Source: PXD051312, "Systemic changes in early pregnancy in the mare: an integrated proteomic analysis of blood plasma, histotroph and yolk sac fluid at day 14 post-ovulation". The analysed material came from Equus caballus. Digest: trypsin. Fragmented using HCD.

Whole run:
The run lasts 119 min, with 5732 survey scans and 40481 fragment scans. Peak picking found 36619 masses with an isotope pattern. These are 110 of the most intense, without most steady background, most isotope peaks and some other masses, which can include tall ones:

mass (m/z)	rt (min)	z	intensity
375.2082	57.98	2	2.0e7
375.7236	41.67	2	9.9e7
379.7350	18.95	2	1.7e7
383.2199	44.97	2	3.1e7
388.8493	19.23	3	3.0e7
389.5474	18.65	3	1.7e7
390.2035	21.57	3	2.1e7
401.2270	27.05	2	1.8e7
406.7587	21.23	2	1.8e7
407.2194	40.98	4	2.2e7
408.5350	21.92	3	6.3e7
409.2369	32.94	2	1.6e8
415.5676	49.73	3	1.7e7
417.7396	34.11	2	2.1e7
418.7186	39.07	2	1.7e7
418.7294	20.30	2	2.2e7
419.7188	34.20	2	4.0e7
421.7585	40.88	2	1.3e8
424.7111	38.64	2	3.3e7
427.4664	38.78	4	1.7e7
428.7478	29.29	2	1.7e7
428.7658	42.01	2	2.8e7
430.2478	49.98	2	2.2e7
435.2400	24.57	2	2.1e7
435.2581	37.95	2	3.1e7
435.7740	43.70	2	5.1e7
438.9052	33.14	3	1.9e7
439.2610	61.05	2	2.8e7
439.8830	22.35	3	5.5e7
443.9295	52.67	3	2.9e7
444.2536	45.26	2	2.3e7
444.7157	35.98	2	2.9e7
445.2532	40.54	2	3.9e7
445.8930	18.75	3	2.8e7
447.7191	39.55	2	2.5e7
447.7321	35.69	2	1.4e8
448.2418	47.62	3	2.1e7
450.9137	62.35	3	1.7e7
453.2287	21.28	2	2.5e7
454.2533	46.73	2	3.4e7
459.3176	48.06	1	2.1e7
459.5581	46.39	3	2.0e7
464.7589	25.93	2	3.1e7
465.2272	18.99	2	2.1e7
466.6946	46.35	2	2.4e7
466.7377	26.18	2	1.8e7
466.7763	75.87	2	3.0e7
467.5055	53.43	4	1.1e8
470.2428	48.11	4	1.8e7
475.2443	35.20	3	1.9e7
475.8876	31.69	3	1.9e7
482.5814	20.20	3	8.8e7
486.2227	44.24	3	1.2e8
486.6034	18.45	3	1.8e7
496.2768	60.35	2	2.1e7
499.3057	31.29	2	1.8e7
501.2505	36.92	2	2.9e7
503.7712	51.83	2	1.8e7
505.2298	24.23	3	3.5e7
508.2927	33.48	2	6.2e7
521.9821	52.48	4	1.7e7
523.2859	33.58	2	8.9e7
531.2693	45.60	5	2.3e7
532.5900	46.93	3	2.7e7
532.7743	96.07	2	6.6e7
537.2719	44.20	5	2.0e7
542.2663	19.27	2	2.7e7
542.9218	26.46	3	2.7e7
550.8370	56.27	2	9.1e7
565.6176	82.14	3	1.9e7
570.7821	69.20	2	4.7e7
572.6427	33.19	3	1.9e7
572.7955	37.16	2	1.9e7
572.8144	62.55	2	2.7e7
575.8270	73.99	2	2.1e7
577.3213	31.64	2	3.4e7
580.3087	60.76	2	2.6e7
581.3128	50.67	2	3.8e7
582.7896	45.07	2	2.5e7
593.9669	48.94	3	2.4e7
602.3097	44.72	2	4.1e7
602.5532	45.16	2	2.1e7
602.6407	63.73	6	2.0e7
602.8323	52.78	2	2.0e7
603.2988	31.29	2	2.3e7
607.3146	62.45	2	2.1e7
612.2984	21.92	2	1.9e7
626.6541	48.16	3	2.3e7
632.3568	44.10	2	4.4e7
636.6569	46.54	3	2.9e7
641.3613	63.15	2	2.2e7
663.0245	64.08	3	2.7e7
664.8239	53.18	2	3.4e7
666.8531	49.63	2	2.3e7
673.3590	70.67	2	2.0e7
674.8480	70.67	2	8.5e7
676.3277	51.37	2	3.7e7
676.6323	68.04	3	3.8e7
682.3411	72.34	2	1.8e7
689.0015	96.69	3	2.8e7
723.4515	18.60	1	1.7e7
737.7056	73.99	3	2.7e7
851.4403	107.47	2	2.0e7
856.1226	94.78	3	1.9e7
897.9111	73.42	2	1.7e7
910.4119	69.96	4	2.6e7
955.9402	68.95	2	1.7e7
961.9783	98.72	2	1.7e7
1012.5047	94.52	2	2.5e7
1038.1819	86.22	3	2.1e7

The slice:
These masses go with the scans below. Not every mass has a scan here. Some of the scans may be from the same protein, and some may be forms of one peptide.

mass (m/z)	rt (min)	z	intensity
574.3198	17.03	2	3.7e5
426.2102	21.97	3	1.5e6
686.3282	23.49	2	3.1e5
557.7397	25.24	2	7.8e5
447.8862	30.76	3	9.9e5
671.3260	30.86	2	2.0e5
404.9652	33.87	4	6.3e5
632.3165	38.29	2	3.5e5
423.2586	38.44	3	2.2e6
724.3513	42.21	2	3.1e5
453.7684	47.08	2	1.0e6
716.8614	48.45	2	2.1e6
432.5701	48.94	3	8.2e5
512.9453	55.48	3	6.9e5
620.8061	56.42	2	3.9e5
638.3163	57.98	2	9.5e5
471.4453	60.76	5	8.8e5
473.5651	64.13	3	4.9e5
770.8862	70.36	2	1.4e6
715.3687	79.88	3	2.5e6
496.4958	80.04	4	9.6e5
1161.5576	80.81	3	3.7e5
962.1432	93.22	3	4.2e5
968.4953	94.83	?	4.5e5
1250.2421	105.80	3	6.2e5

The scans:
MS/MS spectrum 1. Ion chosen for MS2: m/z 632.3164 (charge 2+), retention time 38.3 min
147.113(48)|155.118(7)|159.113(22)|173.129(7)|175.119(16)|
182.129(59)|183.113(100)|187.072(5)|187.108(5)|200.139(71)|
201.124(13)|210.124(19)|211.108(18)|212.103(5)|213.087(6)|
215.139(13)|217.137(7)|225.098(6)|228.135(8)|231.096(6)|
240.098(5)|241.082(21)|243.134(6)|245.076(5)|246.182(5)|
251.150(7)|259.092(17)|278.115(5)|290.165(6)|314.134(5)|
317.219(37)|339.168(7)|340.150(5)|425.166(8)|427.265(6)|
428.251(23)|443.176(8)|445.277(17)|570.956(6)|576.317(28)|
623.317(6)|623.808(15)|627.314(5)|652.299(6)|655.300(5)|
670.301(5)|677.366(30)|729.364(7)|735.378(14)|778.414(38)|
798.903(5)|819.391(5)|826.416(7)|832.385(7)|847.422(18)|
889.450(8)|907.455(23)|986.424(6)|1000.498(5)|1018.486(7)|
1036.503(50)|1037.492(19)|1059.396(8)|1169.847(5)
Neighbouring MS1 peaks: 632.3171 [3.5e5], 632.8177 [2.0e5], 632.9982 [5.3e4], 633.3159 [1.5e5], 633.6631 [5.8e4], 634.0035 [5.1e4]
Peak identities: y_1 = 147.11 | y_3 = 317.22 | y_4 = 445.28 | y_5 = 576.32 | y_6 = 677.37 | y_7 = 778.41 | y_8 = 907.46 | y_9 = 1036.50 | b_2 = 228.14 | y_4-H2O = 427.27 | y_4-NH3 = 428.25 | y_8-H2O = 889.45 | y_9-H2O = 1018.49 | b_2-H2O = 210.12 | b_2-NH3 = 211.11 | b_3-H2O = 339.17 | b_3-NH3 = 340.15 | b_6-H2O = 670.30 | b_9-H2O = 986.42 | a_2 = 200.14 | prec-H2O^2 = 623.32 | prec-NH3^2 = 623.81 | int. ET-H2O = 213.09 | int. ET = 231.10 | int. EE-H2O = 241.08 | int. EE = 259.09
Peptide: QVEETTMQGLK
Estimated probability: 0.99
Competing matches: n/a
Protein: Very long-chain specific acyl-CoA dehydrogenase, mitochondrial (ACADVL, A0A3Q2H2J1)

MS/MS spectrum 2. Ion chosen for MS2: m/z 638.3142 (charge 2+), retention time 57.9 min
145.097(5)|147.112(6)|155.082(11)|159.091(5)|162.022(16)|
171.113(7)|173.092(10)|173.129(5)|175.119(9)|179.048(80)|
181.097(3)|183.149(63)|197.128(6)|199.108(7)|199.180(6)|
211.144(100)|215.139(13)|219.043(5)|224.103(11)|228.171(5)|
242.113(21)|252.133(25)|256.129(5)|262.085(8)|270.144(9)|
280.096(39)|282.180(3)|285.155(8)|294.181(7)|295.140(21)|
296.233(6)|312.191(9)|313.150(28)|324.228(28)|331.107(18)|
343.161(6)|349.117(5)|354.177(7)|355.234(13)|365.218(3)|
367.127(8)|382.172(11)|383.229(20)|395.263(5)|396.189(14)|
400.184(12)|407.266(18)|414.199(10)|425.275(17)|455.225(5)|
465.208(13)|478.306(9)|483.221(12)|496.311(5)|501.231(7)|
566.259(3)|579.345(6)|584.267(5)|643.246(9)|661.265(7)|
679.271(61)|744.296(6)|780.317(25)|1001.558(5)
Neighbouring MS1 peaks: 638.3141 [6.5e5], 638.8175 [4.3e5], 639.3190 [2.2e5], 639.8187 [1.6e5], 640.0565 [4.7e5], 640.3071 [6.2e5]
Peak identities: y_1 = 179.05 | y_2 = 280.10 | y_3 = 367.13 | y_7 = 679.27 | y_8 = 780.32 | b_2 = 173.09 | b_3 = 270.14 | b_4 = 383.23 | b_5 = 496.31 | y_2-H2O = 262.09 | y_3-H2O = 349.12 | y_7-H2O = 661.27 | b_2-H2O = 155.08 | b_3-H2O = 252.13 | b_4-H2O = 365.22 | b_5-H2O = 478.31 | b_6-H2O = 579.35 | a_2 = 145.10 | a_4 = 355.23 | int. PGS-H2O = 224.10 | int. PGS = 242.11 | int. TPG = 256.13 | int. TPL-H2O = 294.18 | int. TPL = 312.19 | int. PGSA = 313.15 | int. PLI = 324.23 | int. TPGS = 343.16 | int. PGSAS = 400.18 | int. TPLI = 425.28 | int. PGSAST = 501.23
Peptide: ATPLITPGSASTC(+57.02)
Estimated probability: 0.99
Competing matches: n/a
Protein: FXYD domain-containing ion transport regulator (A0A5F5PKB2)

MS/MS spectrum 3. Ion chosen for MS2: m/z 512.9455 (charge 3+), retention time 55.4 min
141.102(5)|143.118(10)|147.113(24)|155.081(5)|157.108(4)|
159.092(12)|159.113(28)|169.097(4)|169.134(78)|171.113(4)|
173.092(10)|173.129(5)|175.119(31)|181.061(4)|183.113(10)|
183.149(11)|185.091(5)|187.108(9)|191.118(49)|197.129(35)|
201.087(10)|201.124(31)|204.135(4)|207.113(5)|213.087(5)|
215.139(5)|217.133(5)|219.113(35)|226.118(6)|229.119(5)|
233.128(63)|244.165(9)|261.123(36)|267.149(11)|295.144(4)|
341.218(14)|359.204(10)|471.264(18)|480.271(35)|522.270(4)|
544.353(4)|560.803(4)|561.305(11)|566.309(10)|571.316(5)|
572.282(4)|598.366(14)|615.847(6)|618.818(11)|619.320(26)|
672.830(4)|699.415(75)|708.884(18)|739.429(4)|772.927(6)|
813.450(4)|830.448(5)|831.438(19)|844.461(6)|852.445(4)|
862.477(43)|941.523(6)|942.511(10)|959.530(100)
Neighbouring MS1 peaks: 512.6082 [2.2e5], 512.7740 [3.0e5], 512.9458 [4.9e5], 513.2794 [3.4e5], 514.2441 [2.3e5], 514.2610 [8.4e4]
Peak identities: y_1 = 147.11 | y_2 = 244.17 | y_3 = 341.22 | y_3^2 = 171.11 | y_5 = 598.37 | y_6 = 699.42 | y_7 = 862.48 | y_8 = 959.53 | y_8^2 = 480.27 | b_2 = 219.11 | y_7-H2O = 844.46 | y_8-H2O = 941.52 | y_8-NH3 = 942.51 | y_8-H2O^2 = 471.26 | a_2 = 191.12 | int. PV-CO = 169.13 | int. PV = 197.13 | int. YP-CO = 233.13 | int. YP = 261.12 | int. TTR = 359.20 | int. YTTR = 522.27 | int. PYTTR = 619.32
Peptide: FAYPVPYTTRPPK
Estimated probability: 0.99
Competing matches: n/a
Protein: 55 kDa erythrocyte membrane protein (MPP1, A0A9L0SQ13)

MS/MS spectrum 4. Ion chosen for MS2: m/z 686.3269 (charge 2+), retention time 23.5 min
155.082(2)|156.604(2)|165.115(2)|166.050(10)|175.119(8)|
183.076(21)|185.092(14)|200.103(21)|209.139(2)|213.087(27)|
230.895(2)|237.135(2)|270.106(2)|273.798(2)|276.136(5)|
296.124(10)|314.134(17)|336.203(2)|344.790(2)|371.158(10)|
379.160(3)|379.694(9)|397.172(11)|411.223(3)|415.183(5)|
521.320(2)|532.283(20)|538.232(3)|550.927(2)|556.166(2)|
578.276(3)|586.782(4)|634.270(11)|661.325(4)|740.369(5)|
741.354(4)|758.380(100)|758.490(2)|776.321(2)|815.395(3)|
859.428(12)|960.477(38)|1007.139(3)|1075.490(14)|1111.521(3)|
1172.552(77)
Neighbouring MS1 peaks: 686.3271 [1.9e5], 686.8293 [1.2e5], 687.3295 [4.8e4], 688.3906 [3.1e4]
Peak identities: y_1 = 175.12 | y_5 = 532.28 | y_6 = 661.33 | y_7 = 758.38 | y_7^2 = 379.69 | y_8 = 859.43 | y_9 = 960.48 | y_11 = 1172.55 | y_11^2 = 586.78 | b_2 = 200.10 | y_7-H2O = 740.37 | y_7-NH3 = 741.35 | b_2-NH3 = 183.08 | int. PD-CO = 185.09 | int. PD = 213.09 | int. PDT-H2O = 296.12 | int. PDT = 314.13 | int. PDTT = 415.18
Peptide: AQPDTTPEGTQAR
Estimated probability: 0.99
Competing matches: n/a
Protein: Sushi domain containing 2 (SUSD2, F6QE14)

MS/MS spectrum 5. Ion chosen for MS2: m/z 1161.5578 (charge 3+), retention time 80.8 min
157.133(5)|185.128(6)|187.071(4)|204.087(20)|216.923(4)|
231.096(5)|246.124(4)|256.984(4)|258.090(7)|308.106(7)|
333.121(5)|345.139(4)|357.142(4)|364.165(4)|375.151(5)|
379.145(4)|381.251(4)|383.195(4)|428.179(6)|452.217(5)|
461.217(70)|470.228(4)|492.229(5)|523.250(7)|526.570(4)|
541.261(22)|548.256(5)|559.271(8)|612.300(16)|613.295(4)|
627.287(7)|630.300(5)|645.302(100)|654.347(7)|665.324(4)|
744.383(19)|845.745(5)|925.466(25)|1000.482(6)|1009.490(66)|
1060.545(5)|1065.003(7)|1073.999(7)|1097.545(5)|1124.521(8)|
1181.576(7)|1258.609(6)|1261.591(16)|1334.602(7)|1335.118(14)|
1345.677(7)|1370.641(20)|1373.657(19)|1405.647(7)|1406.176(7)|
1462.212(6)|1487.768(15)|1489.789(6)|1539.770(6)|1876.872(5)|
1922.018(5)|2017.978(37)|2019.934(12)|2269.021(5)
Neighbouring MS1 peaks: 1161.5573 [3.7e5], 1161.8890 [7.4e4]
Peak identities: y_3 = 364.17 | y_4 = 461.22 | y_5 = 548.26 | y_6 = 645.30 | y_7 = 744.38 | y_13 = 1345.68 | y_15 = 1487.77 | y_21 = 2017.98 | y_21^2 = 1009.49 | y_22^2 = 1074.00 | y_23^2 = 1124.52 | y_26^2 = 1334.60 | y_28^2 = 1405.65 | y_29^2 = 1462.21 | b_2 = 185.13 | b_6 = 559.27 | y_6-H2O = 627.29 | y_21-H2O^2 = 1000.48 | y_22-H2O^2 = 1065.00 | b_6-H2O = 541.26 | b_7-H2O = 654.35 | a_2 = 157.13 | int. GE = 187.07 | int. ET = 231.10 | int. PC(+57.02) = 258.09 | int. FC(+57.02) = 308.11 | int. ASGE = 345.14 | int. SGET = 375.15 | int. AFC(+57.02) = 379.15 | int. AFC(+57.02)L = 492.23
Peptide: LASGETIAAFC(+57.02)LTEPSSGSDAASIRSSAVPSPC(+57.02)GK selected as M+1
Estimated probability: 0.90
Competing matches: n/a
Protein: Very long-chain specific acyl-CoA dehydrogenase, mitochondrial (ACADVL, A0A3Q2H2J1)

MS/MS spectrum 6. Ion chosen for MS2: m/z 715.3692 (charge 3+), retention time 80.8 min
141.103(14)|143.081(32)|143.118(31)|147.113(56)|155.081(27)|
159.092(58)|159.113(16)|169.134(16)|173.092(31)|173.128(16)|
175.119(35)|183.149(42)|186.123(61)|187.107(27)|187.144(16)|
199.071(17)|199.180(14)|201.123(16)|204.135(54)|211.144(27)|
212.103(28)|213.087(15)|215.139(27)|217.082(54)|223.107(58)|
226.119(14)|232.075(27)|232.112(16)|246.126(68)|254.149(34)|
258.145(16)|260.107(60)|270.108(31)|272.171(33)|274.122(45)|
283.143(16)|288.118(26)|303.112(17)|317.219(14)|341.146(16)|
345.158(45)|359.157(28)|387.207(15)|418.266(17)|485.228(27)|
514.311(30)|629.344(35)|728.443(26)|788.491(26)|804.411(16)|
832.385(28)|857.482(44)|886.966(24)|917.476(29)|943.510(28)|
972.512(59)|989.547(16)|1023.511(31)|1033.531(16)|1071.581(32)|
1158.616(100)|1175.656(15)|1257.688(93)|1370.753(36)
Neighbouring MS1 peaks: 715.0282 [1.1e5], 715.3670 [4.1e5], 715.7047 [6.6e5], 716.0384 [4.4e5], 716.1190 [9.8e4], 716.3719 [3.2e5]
Peak identities: y_1 = 175.12 | y_2 = 272.17 | y_4 = 514.31 | y_6 = 728.44 | y_7 = 857.48 | y_8 = 972.51 | y_9 = 1071.58 | y_10 = 1158.62 | y_11 = 1257.69 | y_11^2 = 629.34 | y_12 = 1370.75 | b_2 = 143.08 | b_4 = 359.16 | b_3-H2O = 212.10 | b_4-H2O = 341.15 | int. ASE-H2O = 270.11 | int. ASE = 288.12 | int. AAC(+57.02) = 303.11 | int. AC(+57.02)L = 345.16 | int. C(+57.02)LI = 387.21
Peptide: AASEAAC(+57.02)LIVSVDETIKNPR
Estimated probability: 0.99
Competing matches: n/a
Protein: T-complex protein 1 subunit eta (CCT7, F6XSN2)

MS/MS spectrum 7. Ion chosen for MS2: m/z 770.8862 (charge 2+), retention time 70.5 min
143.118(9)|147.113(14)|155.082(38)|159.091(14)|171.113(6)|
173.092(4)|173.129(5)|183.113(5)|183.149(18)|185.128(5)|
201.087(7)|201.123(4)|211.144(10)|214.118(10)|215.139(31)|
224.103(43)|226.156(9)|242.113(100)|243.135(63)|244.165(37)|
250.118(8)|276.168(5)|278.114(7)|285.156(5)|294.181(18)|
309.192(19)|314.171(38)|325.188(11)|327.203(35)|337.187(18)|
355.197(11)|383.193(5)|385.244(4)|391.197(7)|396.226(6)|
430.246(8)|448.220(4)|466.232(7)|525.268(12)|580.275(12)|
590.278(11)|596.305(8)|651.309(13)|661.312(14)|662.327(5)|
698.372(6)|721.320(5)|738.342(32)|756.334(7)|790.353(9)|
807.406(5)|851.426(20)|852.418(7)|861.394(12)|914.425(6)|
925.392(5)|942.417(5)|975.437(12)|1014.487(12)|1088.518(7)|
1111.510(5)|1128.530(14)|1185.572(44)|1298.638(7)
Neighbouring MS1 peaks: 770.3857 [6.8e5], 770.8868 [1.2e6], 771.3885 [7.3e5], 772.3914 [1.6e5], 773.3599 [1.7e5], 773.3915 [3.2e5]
Peak identities: none made
Peptide: no reliable match
Part of the spectrum fits: PGSLPLNAEAC(+57.02)WPK, charge 2, m/z 770.39; its peaks: y_1 = 147.11 | b_2 = 155.08 | b_3 = 242.11 | y_2 = 244.17 | b_4 = 355.20 | y_3 = 430.25 | y_4 = 590.28 | y_5 = 661.31 | y_6 = 790.35 | y_7 = 861.39 | y_8 = 975.44 | y_9 = 1088.52 | y_10 = 1185.57

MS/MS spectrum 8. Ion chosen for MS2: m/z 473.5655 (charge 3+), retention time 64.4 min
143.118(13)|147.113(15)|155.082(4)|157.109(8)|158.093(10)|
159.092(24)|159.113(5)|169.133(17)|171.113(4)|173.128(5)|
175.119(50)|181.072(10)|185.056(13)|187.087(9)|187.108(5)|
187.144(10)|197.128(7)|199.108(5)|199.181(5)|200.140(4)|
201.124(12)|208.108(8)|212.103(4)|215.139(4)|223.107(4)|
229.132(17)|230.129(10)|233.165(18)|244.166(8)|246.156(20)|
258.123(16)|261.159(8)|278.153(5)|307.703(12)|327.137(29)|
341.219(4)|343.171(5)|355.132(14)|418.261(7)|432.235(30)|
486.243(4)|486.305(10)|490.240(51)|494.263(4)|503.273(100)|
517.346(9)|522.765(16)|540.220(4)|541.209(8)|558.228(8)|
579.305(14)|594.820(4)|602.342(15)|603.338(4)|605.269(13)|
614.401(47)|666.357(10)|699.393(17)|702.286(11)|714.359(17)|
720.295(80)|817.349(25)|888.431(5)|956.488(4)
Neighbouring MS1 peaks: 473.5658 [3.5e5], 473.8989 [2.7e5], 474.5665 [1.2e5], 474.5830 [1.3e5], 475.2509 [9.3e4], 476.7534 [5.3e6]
Peak identities: y_1 = 175.12 | y_2 = 246.16 | y_3 = 432.24 | y_4 = 503.27 | y_5 = 602.34 | y_6 = 699.39 | y_10^2 = 594.82 | b_5 = 605.27 | b_6 = 720.30 | b_7 = 817.35 | y_1-H2O = 157.11 | y_1-NH3 = 158.09 | y_2-NH3 = 229.13 | y_3-NH3^2 = 208.11 | y_4-NH3 = 486.24 | b_6-H2O = 702.29 | int. VA-CO = 143.12 | int. PV-CO = 169.13 | int. VA = 171.11 | int. PV = 197.13 | int. AW-CO = 230.13 | int. AW = 258.12 | int. RAD = 343.17 | int. DFRA = 490.24 | Imm-W = 159.09
Peptide: DDFRADPVAWAR
Estimated probability: 0.99
Competing matches: n/a
Protein: Sushi domain containing 2 (SUSD2, F6QE14)

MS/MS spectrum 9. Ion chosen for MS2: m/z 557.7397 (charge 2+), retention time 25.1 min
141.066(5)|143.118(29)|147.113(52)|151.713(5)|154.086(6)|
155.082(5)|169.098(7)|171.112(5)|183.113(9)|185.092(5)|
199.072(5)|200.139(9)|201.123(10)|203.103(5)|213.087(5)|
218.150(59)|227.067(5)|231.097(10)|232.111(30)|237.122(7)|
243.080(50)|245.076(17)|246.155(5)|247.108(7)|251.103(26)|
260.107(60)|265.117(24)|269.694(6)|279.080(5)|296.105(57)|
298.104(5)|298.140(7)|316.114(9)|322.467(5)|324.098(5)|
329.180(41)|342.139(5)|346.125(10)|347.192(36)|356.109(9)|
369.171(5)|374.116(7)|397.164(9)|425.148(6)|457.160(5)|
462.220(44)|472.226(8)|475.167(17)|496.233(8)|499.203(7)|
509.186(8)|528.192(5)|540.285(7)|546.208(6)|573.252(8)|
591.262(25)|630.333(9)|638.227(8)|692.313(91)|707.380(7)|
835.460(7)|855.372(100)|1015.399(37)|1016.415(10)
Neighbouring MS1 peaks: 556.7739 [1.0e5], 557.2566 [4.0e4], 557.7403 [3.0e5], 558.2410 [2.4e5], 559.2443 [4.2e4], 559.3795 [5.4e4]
Peak identities: y_1 = 147.11 | y_2 = 218.15 | y_3 = 347.19 | y_4 = 462.22 | y_5 = 591.26 | y_6 = 692.31 | y_7 = 855.37 | y_8 = 1015.40 | b_2 = 260.11 | y_2-H2O = 200.14 | y_2-NH3 = 201.12 | y_3-H2O = 329.18 | y_5-H2O = 573.25 | y_8-H2O^2 = 499.20 | a_2 = 232.11 | int. TE-CO = 203.10 | int. TE-H2O = 213.09 | int. ED-H2O = 227.07 | int. TE = 231.10 | int. YT-CO = 237.12 | int. ED = 245.08 | int. YT-H2O = 247.11 | int. YT = 265.12 | int. DEA-H2O = 298.10 | int. DEA = 316.11 | int. TED = 346.13 | int. C(+57.02)YT = 425.15 | int. TEDE = 475.17 | int. YTED = 509.19
Peptide: VC(+57.02)YTEDEAK
Estimated probability: 0.99
Competing matches: n/a
Protein: Cytochrome c1, heme protein, mitochondrial (CYC1, A0A9L0R7C9)

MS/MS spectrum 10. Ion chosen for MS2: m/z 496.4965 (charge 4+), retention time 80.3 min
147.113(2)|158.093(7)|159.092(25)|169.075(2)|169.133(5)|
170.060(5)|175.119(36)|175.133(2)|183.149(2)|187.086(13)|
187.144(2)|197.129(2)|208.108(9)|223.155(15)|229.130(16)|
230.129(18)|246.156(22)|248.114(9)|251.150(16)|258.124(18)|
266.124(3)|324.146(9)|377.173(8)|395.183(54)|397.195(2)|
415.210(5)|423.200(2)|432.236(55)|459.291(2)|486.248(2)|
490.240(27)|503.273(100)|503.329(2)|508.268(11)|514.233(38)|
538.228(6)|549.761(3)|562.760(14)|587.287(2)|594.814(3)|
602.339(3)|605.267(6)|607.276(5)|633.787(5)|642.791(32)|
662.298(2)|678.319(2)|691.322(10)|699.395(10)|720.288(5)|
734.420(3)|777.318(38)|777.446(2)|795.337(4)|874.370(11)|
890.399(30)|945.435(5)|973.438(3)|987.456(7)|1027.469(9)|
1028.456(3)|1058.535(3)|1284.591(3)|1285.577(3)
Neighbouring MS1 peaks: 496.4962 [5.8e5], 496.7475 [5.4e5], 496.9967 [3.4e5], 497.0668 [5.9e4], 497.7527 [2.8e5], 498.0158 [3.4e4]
Against scan 8, the neutral mass is about 564.28 Da heavier. Shared peaks include scan 8's y_1, y_2, y_3, y_4, y_5, y_6 and y_10^2.
Peak identities: y_1 = 175.12 | y_2 = 246.16 | y_3 = 432.24 | y_4 = 503.27 | y_5 = 602.34 | y_6 = 699.40 | y_10^2 = 594.81 | b_2 = 258.12 | b_3 = 395.18 | b_4 = 508.27 | b_7 = 795.34 | b_9^2 = 549.76 | b_11^2 = 642.79 | b_12^2 = 691.32 | y_1-NH3 = 158.09 | y_2-NH3 = 229.13 | y_3-NH3 = 415.21 | y_3-NH3^2 = 208.11 | y_4-NH3 = 486.25 | b_3-H2O = 377.17 | b_6-H2O = 662.30 | b_11-H2O^2 = 633.79 | a_2 = 230.13 | int. PV-CO = 169.13 | int. PV = 197.13 | int. HL-CO = 223.16 | int. HL = 251.15 | int. WH = 324.15 | int. HLGD = 423.20 | int. DFRA = 490.24 | Imm-W = 159.09
Peptide: AWHLGDDFRADPVAWAR
Estimated probability: 0.99
Competing matches: n/a
Protein: Sushi domain containing 2 (SUSD2, F6QE14)

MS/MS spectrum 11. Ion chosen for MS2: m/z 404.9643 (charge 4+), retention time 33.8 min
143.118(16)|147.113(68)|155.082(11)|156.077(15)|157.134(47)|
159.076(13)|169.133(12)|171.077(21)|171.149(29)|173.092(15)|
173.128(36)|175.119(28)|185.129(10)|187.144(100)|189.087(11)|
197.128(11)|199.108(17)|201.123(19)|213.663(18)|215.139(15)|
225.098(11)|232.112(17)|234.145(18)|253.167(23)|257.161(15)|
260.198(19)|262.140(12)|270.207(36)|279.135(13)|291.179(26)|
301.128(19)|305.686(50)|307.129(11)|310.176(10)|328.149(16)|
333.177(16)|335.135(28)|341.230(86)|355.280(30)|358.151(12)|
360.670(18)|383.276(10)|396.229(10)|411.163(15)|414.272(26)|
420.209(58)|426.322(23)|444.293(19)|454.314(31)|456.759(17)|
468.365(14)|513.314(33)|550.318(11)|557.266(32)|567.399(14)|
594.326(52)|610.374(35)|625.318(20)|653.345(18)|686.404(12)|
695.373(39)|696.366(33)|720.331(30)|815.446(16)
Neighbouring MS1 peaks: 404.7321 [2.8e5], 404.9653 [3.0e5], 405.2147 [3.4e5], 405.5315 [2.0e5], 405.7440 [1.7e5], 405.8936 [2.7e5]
Peak identities: y_1 = 147.11 | y_3 = 333.18 | y_4 = 420.21 | y_5 = 557.27 | y_5^2 = 279.14 | y_6 = 720.33 | y_6^2 = 360.67 | b_2 = 185.13 | b_3 = 341.23 | b_4 = 454.31 | b_5 = 567.40 | a_2 = 157.13 | a_4 = 426.32 | int. LRI = 383.28 | int. HSGE = 411.16
Peptide: ALRIINSEYHSGEK
Estimated probability: 0.99
Competing matches: n/a
Protein: Sushi domain containing 2 (SUSD2, F6QE14)

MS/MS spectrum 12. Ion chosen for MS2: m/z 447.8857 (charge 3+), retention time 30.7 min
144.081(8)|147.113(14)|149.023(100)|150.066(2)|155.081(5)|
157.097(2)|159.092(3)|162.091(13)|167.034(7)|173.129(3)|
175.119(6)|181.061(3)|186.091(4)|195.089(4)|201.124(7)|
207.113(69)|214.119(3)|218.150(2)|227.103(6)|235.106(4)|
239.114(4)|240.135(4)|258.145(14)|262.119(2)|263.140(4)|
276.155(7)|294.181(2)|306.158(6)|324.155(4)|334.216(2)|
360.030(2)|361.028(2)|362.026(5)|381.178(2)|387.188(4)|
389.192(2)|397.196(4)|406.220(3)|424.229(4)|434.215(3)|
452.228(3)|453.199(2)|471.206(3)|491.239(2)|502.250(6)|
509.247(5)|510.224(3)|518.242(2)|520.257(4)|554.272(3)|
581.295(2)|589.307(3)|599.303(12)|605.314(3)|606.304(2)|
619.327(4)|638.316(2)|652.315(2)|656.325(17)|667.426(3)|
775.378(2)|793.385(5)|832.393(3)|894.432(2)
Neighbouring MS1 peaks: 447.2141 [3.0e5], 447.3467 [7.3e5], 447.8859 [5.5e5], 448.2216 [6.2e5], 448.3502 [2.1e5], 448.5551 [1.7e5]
Peak identities: y_1 = 147.11 | y_2 = 276.16 | y_4 = 502.25 | y_5 = 599.30 | y_6 = 656.33 | y_7 = 793.39 | y_7^2 = 397.20 | y_8 = 894.43 | y_11^2 = 554.27 | b_2 = 235.11 | y_2-H2O = 258.15 | y_3-H2O = 387.19 | y_5-H2O = 581.30 | y_6-H2O = 638.32 | y_7-H2O = 775.38 | a_2 = 207.11 | int. GGV = 214.12 | int. FGG = 262.12 | int. PPE = 324.16 | int. GPPE = 381.18 | int. HGPP = 389.19 | int. PPEE = 453.20
Peptide: SFGGVTHGPPEEK
Estimated probability: 0.99
Competing matches: n/a
Protein: Very long-chain specific acyl-CoA dehydrogenase, mitochondrial (ACADVL, A0A3Q2H2J1)

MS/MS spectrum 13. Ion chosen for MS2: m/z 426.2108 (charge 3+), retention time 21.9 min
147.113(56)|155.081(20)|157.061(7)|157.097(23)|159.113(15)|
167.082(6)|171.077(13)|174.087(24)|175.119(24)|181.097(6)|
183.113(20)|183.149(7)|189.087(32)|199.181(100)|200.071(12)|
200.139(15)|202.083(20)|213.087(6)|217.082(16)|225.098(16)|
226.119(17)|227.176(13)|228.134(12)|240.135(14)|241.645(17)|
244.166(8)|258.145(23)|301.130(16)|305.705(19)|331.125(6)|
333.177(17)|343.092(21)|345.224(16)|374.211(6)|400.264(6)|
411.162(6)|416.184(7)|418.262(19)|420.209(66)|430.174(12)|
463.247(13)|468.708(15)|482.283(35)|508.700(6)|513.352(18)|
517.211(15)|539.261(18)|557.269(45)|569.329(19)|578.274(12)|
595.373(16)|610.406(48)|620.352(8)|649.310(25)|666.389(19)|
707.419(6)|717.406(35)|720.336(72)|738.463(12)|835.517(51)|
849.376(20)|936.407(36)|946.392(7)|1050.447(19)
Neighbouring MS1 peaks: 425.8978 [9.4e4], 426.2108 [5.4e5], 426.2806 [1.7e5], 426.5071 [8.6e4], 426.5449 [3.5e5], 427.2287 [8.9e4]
Relative to scan 11, this peptide measures about 340.22 Da lighter. Shared peaks include scan 11's y_1, y_3, y_4, y_5 and y_6. Shifted by that mass: that scan's b_5 to 227.18 (b_2 here).
Peak identities: y_1 = 147.11 | y_3 = 333.18 | y_4 = 420.21 | y_5 = 557.27 | y_6 = 720.34 | y_7 = 849.38 | y_8 = 936.41 | y_8^2 = 468.71 | y_9 = 1050.45 | b_2 = 227.18 | y_2-H2O = 258.15 | y_5-H2O = 539.26 | y_7-H2O^2 = 416.18 | y_9-NH3^2 = 517.21 | a_2 = 199.18 | int. NSE = 331.13 | int. HSGE = 411.16 | int. EYH = 430.17
Peptide: IINSEYHSGEK
Estimated probability: 0.99
Competing matches: n/a
Protein: Sushi domain containing 2 (SUSD2, F6QE14)

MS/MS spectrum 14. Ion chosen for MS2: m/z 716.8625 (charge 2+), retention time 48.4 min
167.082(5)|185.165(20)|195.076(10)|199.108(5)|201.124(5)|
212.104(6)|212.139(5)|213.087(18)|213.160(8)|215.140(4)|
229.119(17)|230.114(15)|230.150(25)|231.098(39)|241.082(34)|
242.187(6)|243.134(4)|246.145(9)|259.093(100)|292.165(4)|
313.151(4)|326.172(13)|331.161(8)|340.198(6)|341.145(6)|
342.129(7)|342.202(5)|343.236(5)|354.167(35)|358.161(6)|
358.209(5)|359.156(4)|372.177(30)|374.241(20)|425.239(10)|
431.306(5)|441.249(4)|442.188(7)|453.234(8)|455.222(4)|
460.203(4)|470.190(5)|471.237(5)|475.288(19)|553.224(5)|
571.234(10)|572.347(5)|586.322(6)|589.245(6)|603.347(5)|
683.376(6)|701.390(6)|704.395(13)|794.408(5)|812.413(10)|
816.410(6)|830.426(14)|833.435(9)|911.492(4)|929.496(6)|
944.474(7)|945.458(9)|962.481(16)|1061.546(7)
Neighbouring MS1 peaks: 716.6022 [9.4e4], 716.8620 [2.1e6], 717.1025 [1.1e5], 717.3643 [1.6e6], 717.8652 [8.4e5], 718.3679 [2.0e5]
Peak identities: none made
Peptide: not identified

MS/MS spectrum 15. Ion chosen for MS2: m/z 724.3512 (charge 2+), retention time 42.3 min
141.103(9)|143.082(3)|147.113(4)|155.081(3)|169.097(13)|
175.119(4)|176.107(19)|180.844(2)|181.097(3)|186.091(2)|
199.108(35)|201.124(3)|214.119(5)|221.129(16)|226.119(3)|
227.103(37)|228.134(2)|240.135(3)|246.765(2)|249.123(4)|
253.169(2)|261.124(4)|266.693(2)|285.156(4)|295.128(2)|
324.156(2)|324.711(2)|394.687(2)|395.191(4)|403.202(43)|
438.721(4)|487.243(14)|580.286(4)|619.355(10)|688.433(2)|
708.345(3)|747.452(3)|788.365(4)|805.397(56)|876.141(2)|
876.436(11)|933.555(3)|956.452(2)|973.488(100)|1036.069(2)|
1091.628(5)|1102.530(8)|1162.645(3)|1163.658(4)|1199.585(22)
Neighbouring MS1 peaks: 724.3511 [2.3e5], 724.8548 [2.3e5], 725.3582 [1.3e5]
Peak identities: y_1 = 175.12 | y_4 = 580.29 | y_5 = 708.35 | y_6 = 805.40 | y_6^2 = 403.20 | y_7 = 876.44 | y_7^2 = 438.72 | y_8 = 973.49 | y_8^2 = 487.24 | y_9 = 1102.53 | y_10 = 1199.59 | b_2 = 249.12 | y_6-NH3 = 788.37 | y_6-NH3^2 = 394.69 | y_8-NH3 = 956.45 | a_2 = 221.13 | int. PA-CO = 141.10 | int. PA = 169.10 | int. TP-H2O = 181.10 | int. TP = 199.11 | int. PQ = 226.12 | int. PE = 227.10 | int. PEP = 324.16 | int. PEPA = 395.19
Peptide: FTPEPAPQNYQR
Estimated probability: 0.99
Competing matches: n/a
Protein: Sushi domain containing 2 (SUSD2, F6QE14)

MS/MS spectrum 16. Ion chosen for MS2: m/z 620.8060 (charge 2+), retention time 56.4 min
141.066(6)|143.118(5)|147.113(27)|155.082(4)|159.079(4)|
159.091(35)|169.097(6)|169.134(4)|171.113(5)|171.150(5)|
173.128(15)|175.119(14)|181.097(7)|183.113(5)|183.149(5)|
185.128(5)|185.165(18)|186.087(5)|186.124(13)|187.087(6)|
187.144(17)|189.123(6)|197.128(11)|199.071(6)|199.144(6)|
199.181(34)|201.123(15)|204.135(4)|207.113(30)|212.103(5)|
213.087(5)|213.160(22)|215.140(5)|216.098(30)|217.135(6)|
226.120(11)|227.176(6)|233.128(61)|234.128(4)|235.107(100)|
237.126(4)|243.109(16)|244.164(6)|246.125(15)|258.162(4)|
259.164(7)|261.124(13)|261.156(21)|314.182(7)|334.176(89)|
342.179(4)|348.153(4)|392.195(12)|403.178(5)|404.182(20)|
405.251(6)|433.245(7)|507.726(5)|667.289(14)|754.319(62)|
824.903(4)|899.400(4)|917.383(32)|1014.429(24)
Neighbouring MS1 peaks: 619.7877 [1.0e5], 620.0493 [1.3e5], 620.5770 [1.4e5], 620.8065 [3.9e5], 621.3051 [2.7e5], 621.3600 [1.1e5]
Peak identities: y_1 = 147.11 | y_2 = 204.14 | y_3 = 261.16 | y_4 = 392.20 | y_7 = 667.29 | y_8 = 754.32 | y_9 = 917.38 | y_10 = 1014.43 | y_10^2 = 507.73 | b_2 = 227.18 | y_2-H2O = 186.12 | a_2 = 199.18 | int. PYS = 348.15
Peptide: ILPYSGSMMGGK
Estimated probability: 0.99
Competing matches: n/a
Protein: Sushi domain containing 2 (SUSD2, F6QE14)

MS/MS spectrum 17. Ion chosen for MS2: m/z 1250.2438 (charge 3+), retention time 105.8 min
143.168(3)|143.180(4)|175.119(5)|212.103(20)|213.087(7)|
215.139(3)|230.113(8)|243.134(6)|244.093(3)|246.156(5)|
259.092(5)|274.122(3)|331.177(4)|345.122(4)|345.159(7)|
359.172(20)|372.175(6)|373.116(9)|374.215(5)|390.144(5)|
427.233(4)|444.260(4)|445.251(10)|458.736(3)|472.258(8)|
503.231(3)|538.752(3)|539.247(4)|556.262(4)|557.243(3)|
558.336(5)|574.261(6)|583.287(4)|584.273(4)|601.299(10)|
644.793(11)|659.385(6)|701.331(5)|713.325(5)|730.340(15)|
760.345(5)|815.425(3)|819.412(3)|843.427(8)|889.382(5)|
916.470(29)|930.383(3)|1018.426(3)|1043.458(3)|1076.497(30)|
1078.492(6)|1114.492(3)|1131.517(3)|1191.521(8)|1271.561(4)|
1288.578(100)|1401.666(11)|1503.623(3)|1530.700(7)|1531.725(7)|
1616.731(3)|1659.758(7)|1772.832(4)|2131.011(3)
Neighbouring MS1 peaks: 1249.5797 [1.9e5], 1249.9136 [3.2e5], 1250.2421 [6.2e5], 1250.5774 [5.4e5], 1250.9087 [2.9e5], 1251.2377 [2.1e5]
Peak identities: y_1 = 175.12 | y_2 = 246.16 | y_3 = 374.22 | y_4 = 445.25 | y_5 = 558.34 | y_6 = 659.39 | y_7 = 819.41 | y_8 = 916.47 | y_8^2 = 458.74 | y_9 = 1076.50 | y_9^2 = 538.75 | y_10 = 1191.52 | y_11 = 1288.58 | y_11^2 = 644.79 | y_12 = 1401.67 | y_12^2 = 701.33 | y_13 = 1530.70 | y_14 = 1659.76 | y_15 = 1772.83 | y_18 = 2131.01 | b_2 = 230.11 | b_3 = 390.14 | b_4 = 503.23 | b_5 = 574.26 | b_6 = 760.35 | b_7 = 889.38 | b_8 = 1018.43 | b_9 = 1131.52 | b_12 = 1503.62 | b_13 = 1616.73 | y_11-NH3 = 1271.56 | b_2-H2O = 212.10 | b_2-NH3 = 213.09 | b_3-NH3 = 373.12 | b_5-H2O = 556.26 | b_5-NH3 = 557.24 | b_9-NH3 = 1114.49 | int. TL = 215.14 | int. EL = 243.13 | int. DQ = 244.09 | int. EE = 259.09 | int. C(+57.02)L = 274.12 | int. C(+57.02)LA = 345.16 | int. PNF = 359.17 | int. EEL = 372.18 | int. LPNF = 472.26 | int. PNFLE = 601.30 | int. PNFLEE = 730.34
Peptide: TQC(+57.02)LAWEELEDQLPNFLEELPDC(+57.02)PC(+57.02)TLAQAR selected as M+2
Estimated probability: 0.98
Competing matches: n/a
Protein: Sushi domain containing 2 (SUSD2, F6QE14)

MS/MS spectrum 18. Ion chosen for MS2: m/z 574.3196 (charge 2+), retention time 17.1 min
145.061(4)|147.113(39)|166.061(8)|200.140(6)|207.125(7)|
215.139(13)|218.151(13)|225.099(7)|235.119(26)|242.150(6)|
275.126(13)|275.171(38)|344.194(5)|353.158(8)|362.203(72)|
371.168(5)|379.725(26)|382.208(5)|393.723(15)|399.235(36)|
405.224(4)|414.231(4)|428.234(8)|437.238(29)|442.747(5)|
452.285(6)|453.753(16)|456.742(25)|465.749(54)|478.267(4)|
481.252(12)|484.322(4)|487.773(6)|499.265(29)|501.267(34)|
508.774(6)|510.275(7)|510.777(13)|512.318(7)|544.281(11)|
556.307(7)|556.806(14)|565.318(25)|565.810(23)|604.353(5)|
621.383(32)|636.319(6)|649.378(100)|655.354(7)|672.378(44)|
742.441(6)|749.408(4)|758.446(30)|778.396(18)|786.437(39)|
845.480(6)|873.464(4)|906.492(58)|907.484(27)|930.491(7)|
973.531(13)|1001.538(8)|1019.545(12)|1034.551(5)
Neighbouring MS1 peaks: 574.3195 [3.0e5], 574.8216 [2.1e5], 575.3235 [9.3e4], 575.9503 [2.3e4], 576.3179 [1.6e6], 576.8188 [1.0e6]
Peak identities: y_1 = 147.11 | y_2 = 218.15 | y_3 = 275.17 | y_4 = 362.20 | y_5 = 499.27 | y_6 = 636.32 | y_7 = 749.41 | y_9 = 1034.55 | b_3 = 399.24 | b_4 = 512.32 | b_5 = 649.38 | b_6 = 786.44 | b_6^2 = 393.72 | b_7 = 873.46 | b_7^2 = 437.24 | b_8 = 930.49 | b_8^2 = 465.75 | b_9^2 = 501.27 | y_2-H2O = 200.14 | y_4-H2O = 344.19 | y_5-H2O = 481.25 | y_9-H2O^2 = 508.77 | b_3-NH3 = 382.21 | b_7-H2O^2 = 428.23 | b_8-H2O^2 = 456.74 | a_2 = 215.14 | a_4 = 484.32 | a_5 = 621.38 | a_6 = 758.45 | a_7 = 845.48 | prec-H2O^2 = 565.32 | prec-NH3^2 = 565.81 | int. SG = 145.06 | int. HS = 225.10 | int. HH = 275.13 | int. HSGA = 353.16
Peptide: LERIHHSGAK
Estimated probability: 0.99
Competing matches: n/a
Protein: T-complex protein 1 subunit eta (CCT7, F6XSN2)

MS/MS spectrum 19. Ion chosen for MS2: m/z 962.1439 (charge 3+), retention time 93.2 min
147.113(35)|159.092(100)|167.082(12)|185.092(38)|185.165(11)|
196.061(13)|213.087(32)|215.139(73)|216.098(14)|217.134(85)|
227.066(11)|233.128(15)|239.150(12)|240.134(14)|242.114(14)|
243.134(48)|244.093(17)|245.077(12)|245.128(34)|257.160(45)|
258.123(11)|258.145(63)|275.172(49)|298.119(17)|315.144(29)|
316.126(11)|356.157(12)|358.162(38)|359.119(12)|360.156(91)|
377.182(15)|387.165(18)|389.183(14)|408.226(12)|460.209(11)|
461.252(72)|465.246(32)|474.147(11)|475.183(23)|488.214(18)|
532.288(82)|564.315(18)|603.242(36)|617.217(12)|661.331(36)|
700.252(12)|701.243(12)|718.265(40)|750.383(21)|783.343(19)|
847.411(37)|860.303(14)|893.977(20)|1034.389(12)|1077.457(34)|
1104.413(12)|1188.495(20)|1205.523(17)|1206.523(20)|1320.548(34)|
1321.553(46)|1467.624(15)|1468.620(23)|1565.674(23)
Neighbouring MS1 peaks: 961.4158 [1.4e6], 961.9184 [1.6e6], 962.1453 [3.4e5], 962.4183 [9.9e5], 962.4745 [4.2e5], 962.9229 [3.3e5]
Peak identities: y_1 = 147.11 | y_4 = 408.23 | y_5 = 465.25 | y_5^2 = 233.13 | y_6 = 564.32 | y_8 = 750.38 | y_18^2 = 893.98 | b_16^2 = 847.41 | b_4-H2O = 356.16 | a_3 = 245.13
Peptide: ASNTAEVYFDGVRVPSDNVLGEVGGGFK
Estimated probability: 0.90
Competing matches: n/a
Protein: Very long-chain specific acyl-CoA dehydrogenase, mitochondrial (ACADVL, A0A3Q2H2J1)

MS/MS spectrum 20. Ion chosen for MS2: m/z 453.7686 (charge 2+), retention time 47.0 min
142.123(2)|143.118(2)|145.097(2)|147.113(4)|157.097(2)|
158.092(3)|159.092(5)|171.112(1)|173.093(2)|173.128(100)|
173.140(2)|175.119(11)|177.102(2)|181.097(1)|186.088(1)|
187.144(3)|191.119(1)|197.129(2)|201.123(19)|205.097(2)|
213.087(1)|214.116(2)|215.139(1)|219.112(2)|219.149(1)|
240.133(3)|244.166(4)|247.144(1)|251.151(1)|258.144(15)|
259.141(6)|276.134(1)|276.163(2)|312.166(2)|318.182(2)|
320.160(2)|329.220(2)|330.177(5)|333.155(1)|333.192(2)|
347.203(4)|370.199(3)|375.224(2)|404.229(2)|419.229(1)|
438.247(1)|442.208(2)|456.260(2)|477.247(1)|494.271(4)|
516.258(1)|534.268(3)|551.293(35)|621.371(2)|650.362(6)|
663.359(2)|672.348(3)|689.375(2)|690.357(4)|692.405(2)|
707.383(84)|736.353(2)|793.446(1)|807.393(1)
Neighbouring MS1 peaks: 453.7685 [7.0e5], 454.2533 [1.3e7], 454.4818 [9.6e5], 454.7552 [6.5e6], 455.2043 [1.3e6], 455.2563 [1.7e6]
Peak identities: y_1 = 147.11 | y_3 = 375.22 | y_6 = 692.41 | y_7 = 793.45 | b_2 = 215.14 | y_2-H2O = 258.14 | b_2-H2O = 197.13 | a_2 = 187.14
Peptide: ITAFVVEK
Estimated probability: 0.90
Competing matches: n/a
Protein: Very long-chain specific acyl-CoA dehydrogenase, mitochondrial (ACADVL, A0A3Q2H2J1)
Looks chimeric with: SIGVGFATR, charge 2, m/z 454.25; its peaks: y_1 = 175.12 | b_2 = 201.12 | y_3 = 347.20 | y_4 = 494.27 | y_5 = 551.29 | y_6 = 650.36 | y_7 = 707.38

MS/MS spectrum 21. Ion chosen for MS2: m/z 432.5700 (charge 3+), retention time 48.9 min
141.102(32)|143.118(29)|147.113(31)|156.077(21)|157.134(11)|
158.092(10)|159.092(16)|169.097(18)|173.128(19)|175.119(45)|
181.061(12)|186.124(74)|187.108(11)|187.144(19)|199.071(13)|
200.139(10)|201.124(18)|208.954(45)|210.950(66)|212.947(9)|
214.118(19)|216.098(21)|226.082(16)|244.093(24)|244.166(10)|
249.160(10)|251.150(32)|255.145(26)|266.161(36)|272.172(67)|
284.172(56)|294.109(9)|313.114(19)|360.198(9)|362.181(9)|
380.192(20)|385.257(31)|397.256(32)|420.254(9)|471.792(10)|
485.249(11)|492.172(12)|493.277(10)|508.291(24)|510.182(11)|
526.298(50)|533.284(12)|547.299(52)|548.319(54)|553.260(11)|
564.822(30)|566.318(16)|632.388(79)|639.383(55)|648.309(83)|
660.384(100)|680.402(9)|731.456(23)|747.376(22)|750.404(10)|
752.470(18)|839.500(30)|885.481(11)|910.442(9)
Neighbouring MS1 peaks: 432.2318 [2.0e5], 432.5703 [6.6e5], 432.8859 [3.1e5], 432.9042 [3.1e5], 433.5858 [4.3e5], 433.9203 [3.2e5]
Peak identities: y_1 = 147.11 | y_2 = 284.17 | y_3 = 397.26 | y_4 = 526.30 | y_5 = 639.38 | y_6 = 752.47 | y_7 = 839.50 | y_7^2 = 420.25 | b_2 = 214.12 | y_2-H2O = 266.16 | y_4-H2O = 508.29 | y_9-NH3^2 = 533.28 | a_2 = 186.12 | int. ELH-H2O = 362.18 | int. ELH = 380.19 | int. LELH = 493.28
Peptide: NVNESLLELHK
Estimated probability: 0.99
Competing matches: n/a
Protein: Ferritin heavy chain (FTH1, Q8MIP0)

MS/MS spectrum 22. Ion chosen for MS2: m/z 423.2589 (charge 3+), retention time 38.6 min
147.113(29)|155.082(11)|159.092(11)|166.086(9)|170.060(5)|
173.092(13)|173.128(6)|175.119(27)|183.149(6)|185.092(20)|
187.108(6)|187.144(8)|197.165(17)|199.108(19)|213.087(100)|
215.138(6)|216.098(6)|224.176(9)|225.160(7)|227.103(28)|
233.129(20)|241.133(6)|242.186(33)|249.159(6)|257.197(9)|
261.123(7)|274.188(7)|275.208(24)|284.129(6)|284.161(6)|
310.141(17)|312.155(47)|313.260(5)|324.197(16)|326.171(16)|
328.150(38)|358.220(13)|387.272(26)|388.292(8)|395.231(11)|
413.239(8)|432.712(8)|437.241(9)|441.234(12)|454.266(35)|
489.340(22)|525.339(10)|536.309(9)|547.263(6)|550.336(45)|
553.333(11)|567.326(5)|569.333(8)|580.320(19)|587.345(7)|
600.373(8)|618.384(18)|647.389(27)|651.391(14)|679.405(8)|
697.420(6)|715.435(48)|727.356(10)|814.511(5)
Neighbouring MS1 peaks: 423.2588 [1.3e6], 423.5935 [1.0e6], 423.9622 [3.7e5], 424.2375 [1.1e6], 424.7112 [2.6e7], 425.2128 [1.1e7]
Peak identities: y_1 = 147.11 | y_2 = 275.21 | y_3 = 388.29 | y_4 = 489.34 | y_5 = 618.38 | y_6 = 715.44 | y_6^2 = 358.22 | y_7 = 814.51 | b_2 = 242.19 | b_4 = 454.27 | b_5 = 553.33 | y_2-H2O = 257.20 | y_5-H2O = 600.37 | y_6-H2O = 697.42 | b_2-H2O = 224.18 | b_2-NH3 = 225.16 | b_4-NH3 = 437.24 | b_5-NH3 = 536.31 | a_5 = 525.34 | int. PET-H2O = 310.14 | int. PDV = 312.16 | int. LPD = 326.17 | int. PET = 328.15 | int. PETL = 441.23 | int. PETLK = 569.33
Peptide: KLPDVPETLKK
Estimated probability: 0.99
Competing matches: n/a
Protein: Large ribosomal subunit protein uL30 (RPL7, A0A3Q2IA43)

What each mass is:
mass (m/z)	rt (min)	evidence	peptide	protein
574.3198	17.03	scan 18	LERIHHSGAK	CCT7
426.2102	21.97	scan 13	IINSEYHSGEK	SUSD2
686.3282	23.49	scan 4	AQPDTTPEGTQAR	SUSD2
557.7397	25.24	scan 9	VC(+57.02)YTEDEAK	CYC1
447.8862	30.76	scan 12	SFGGVTHGPPEEK	ACADVL
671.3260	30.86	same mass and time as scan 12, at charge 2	SFGGVTHGPPEEK	ACADVL
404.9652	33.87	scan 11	ALRIINSEYHSGEK	SUSD2
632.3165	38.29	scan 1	QVEETTMQGLK	ACADVL
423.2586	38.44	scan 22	KLPDVPETLKK	RPL7
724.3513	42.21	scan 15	FTPEPAPQNYQR	SUSD2
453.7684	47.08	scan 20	ITAFVVEK	ACADVL
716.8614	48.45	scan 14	unknown	-
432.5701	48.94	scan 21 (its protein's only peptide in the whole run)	NVNESLLELHK	FTH1 (rests on one peptide)
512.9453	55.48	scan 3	FAYPVPYTTRPPK	MPP1
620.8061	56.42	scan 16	ILPYSGSMMGGK	SUSD2
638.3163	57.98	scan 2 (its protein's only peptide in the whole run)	ATPLITPGSASTC(+57.02)	FXYD domain-containing ion transport regulator (A0A5F5PKB2) (rests on one peptide)
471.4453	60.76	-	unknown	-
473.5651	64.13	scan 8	DDFRADPVAWAR	SUSD2
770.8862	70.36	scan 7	unknown	-
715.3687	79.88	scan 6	AASEAAC(+57.02)LIVSVDETIKNPR	CCT7
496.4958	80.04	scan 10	AWHLGDDFRADPVAWAR	SUSD2
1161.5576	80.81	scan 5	LASGETIAAFC(+57.02)LTEPSSGSDAASIRSSAVPSPC(+57.02)GK selected as M+1	ACADVL
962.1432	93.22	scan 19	ASNTAEVYFDGVRVPSDNVLGEVGGGFK	ACADVL
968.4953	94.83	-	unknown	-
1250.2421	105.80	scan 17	TQC(+57.02)LAWEELEDQLPNFLEELPDC(+57.02)PC(+57.02)TLAQAR selected as M+2	SUSD2

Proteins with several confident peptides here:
- Scans 1, 5, 12, 19 and 20: 5 peptides of Very long-chain specific acyl-CoA dehydrogenase, mitochondrial (ACADVL, A0A3Q2H2J1). These scans cover residues 127-137, 205-239, 279-299 and 304-331 of its 743 residues.
- Scans 4, 8, 10, 11, 13, 15, 16 and 17: 8 peptides of Sushi domain containing 2 (SUSD2, F6QE14). These scans cover residues 65-76, 263-274, 279-292, 305-352 and 518-530 of its 853 residues.
- Scans 6 and 18: 2 peptides of T-complex protein 1 subunit eta (CCT7, F6XSN2). These scans cover residues 278-287 and 505-524 of its 559 residues.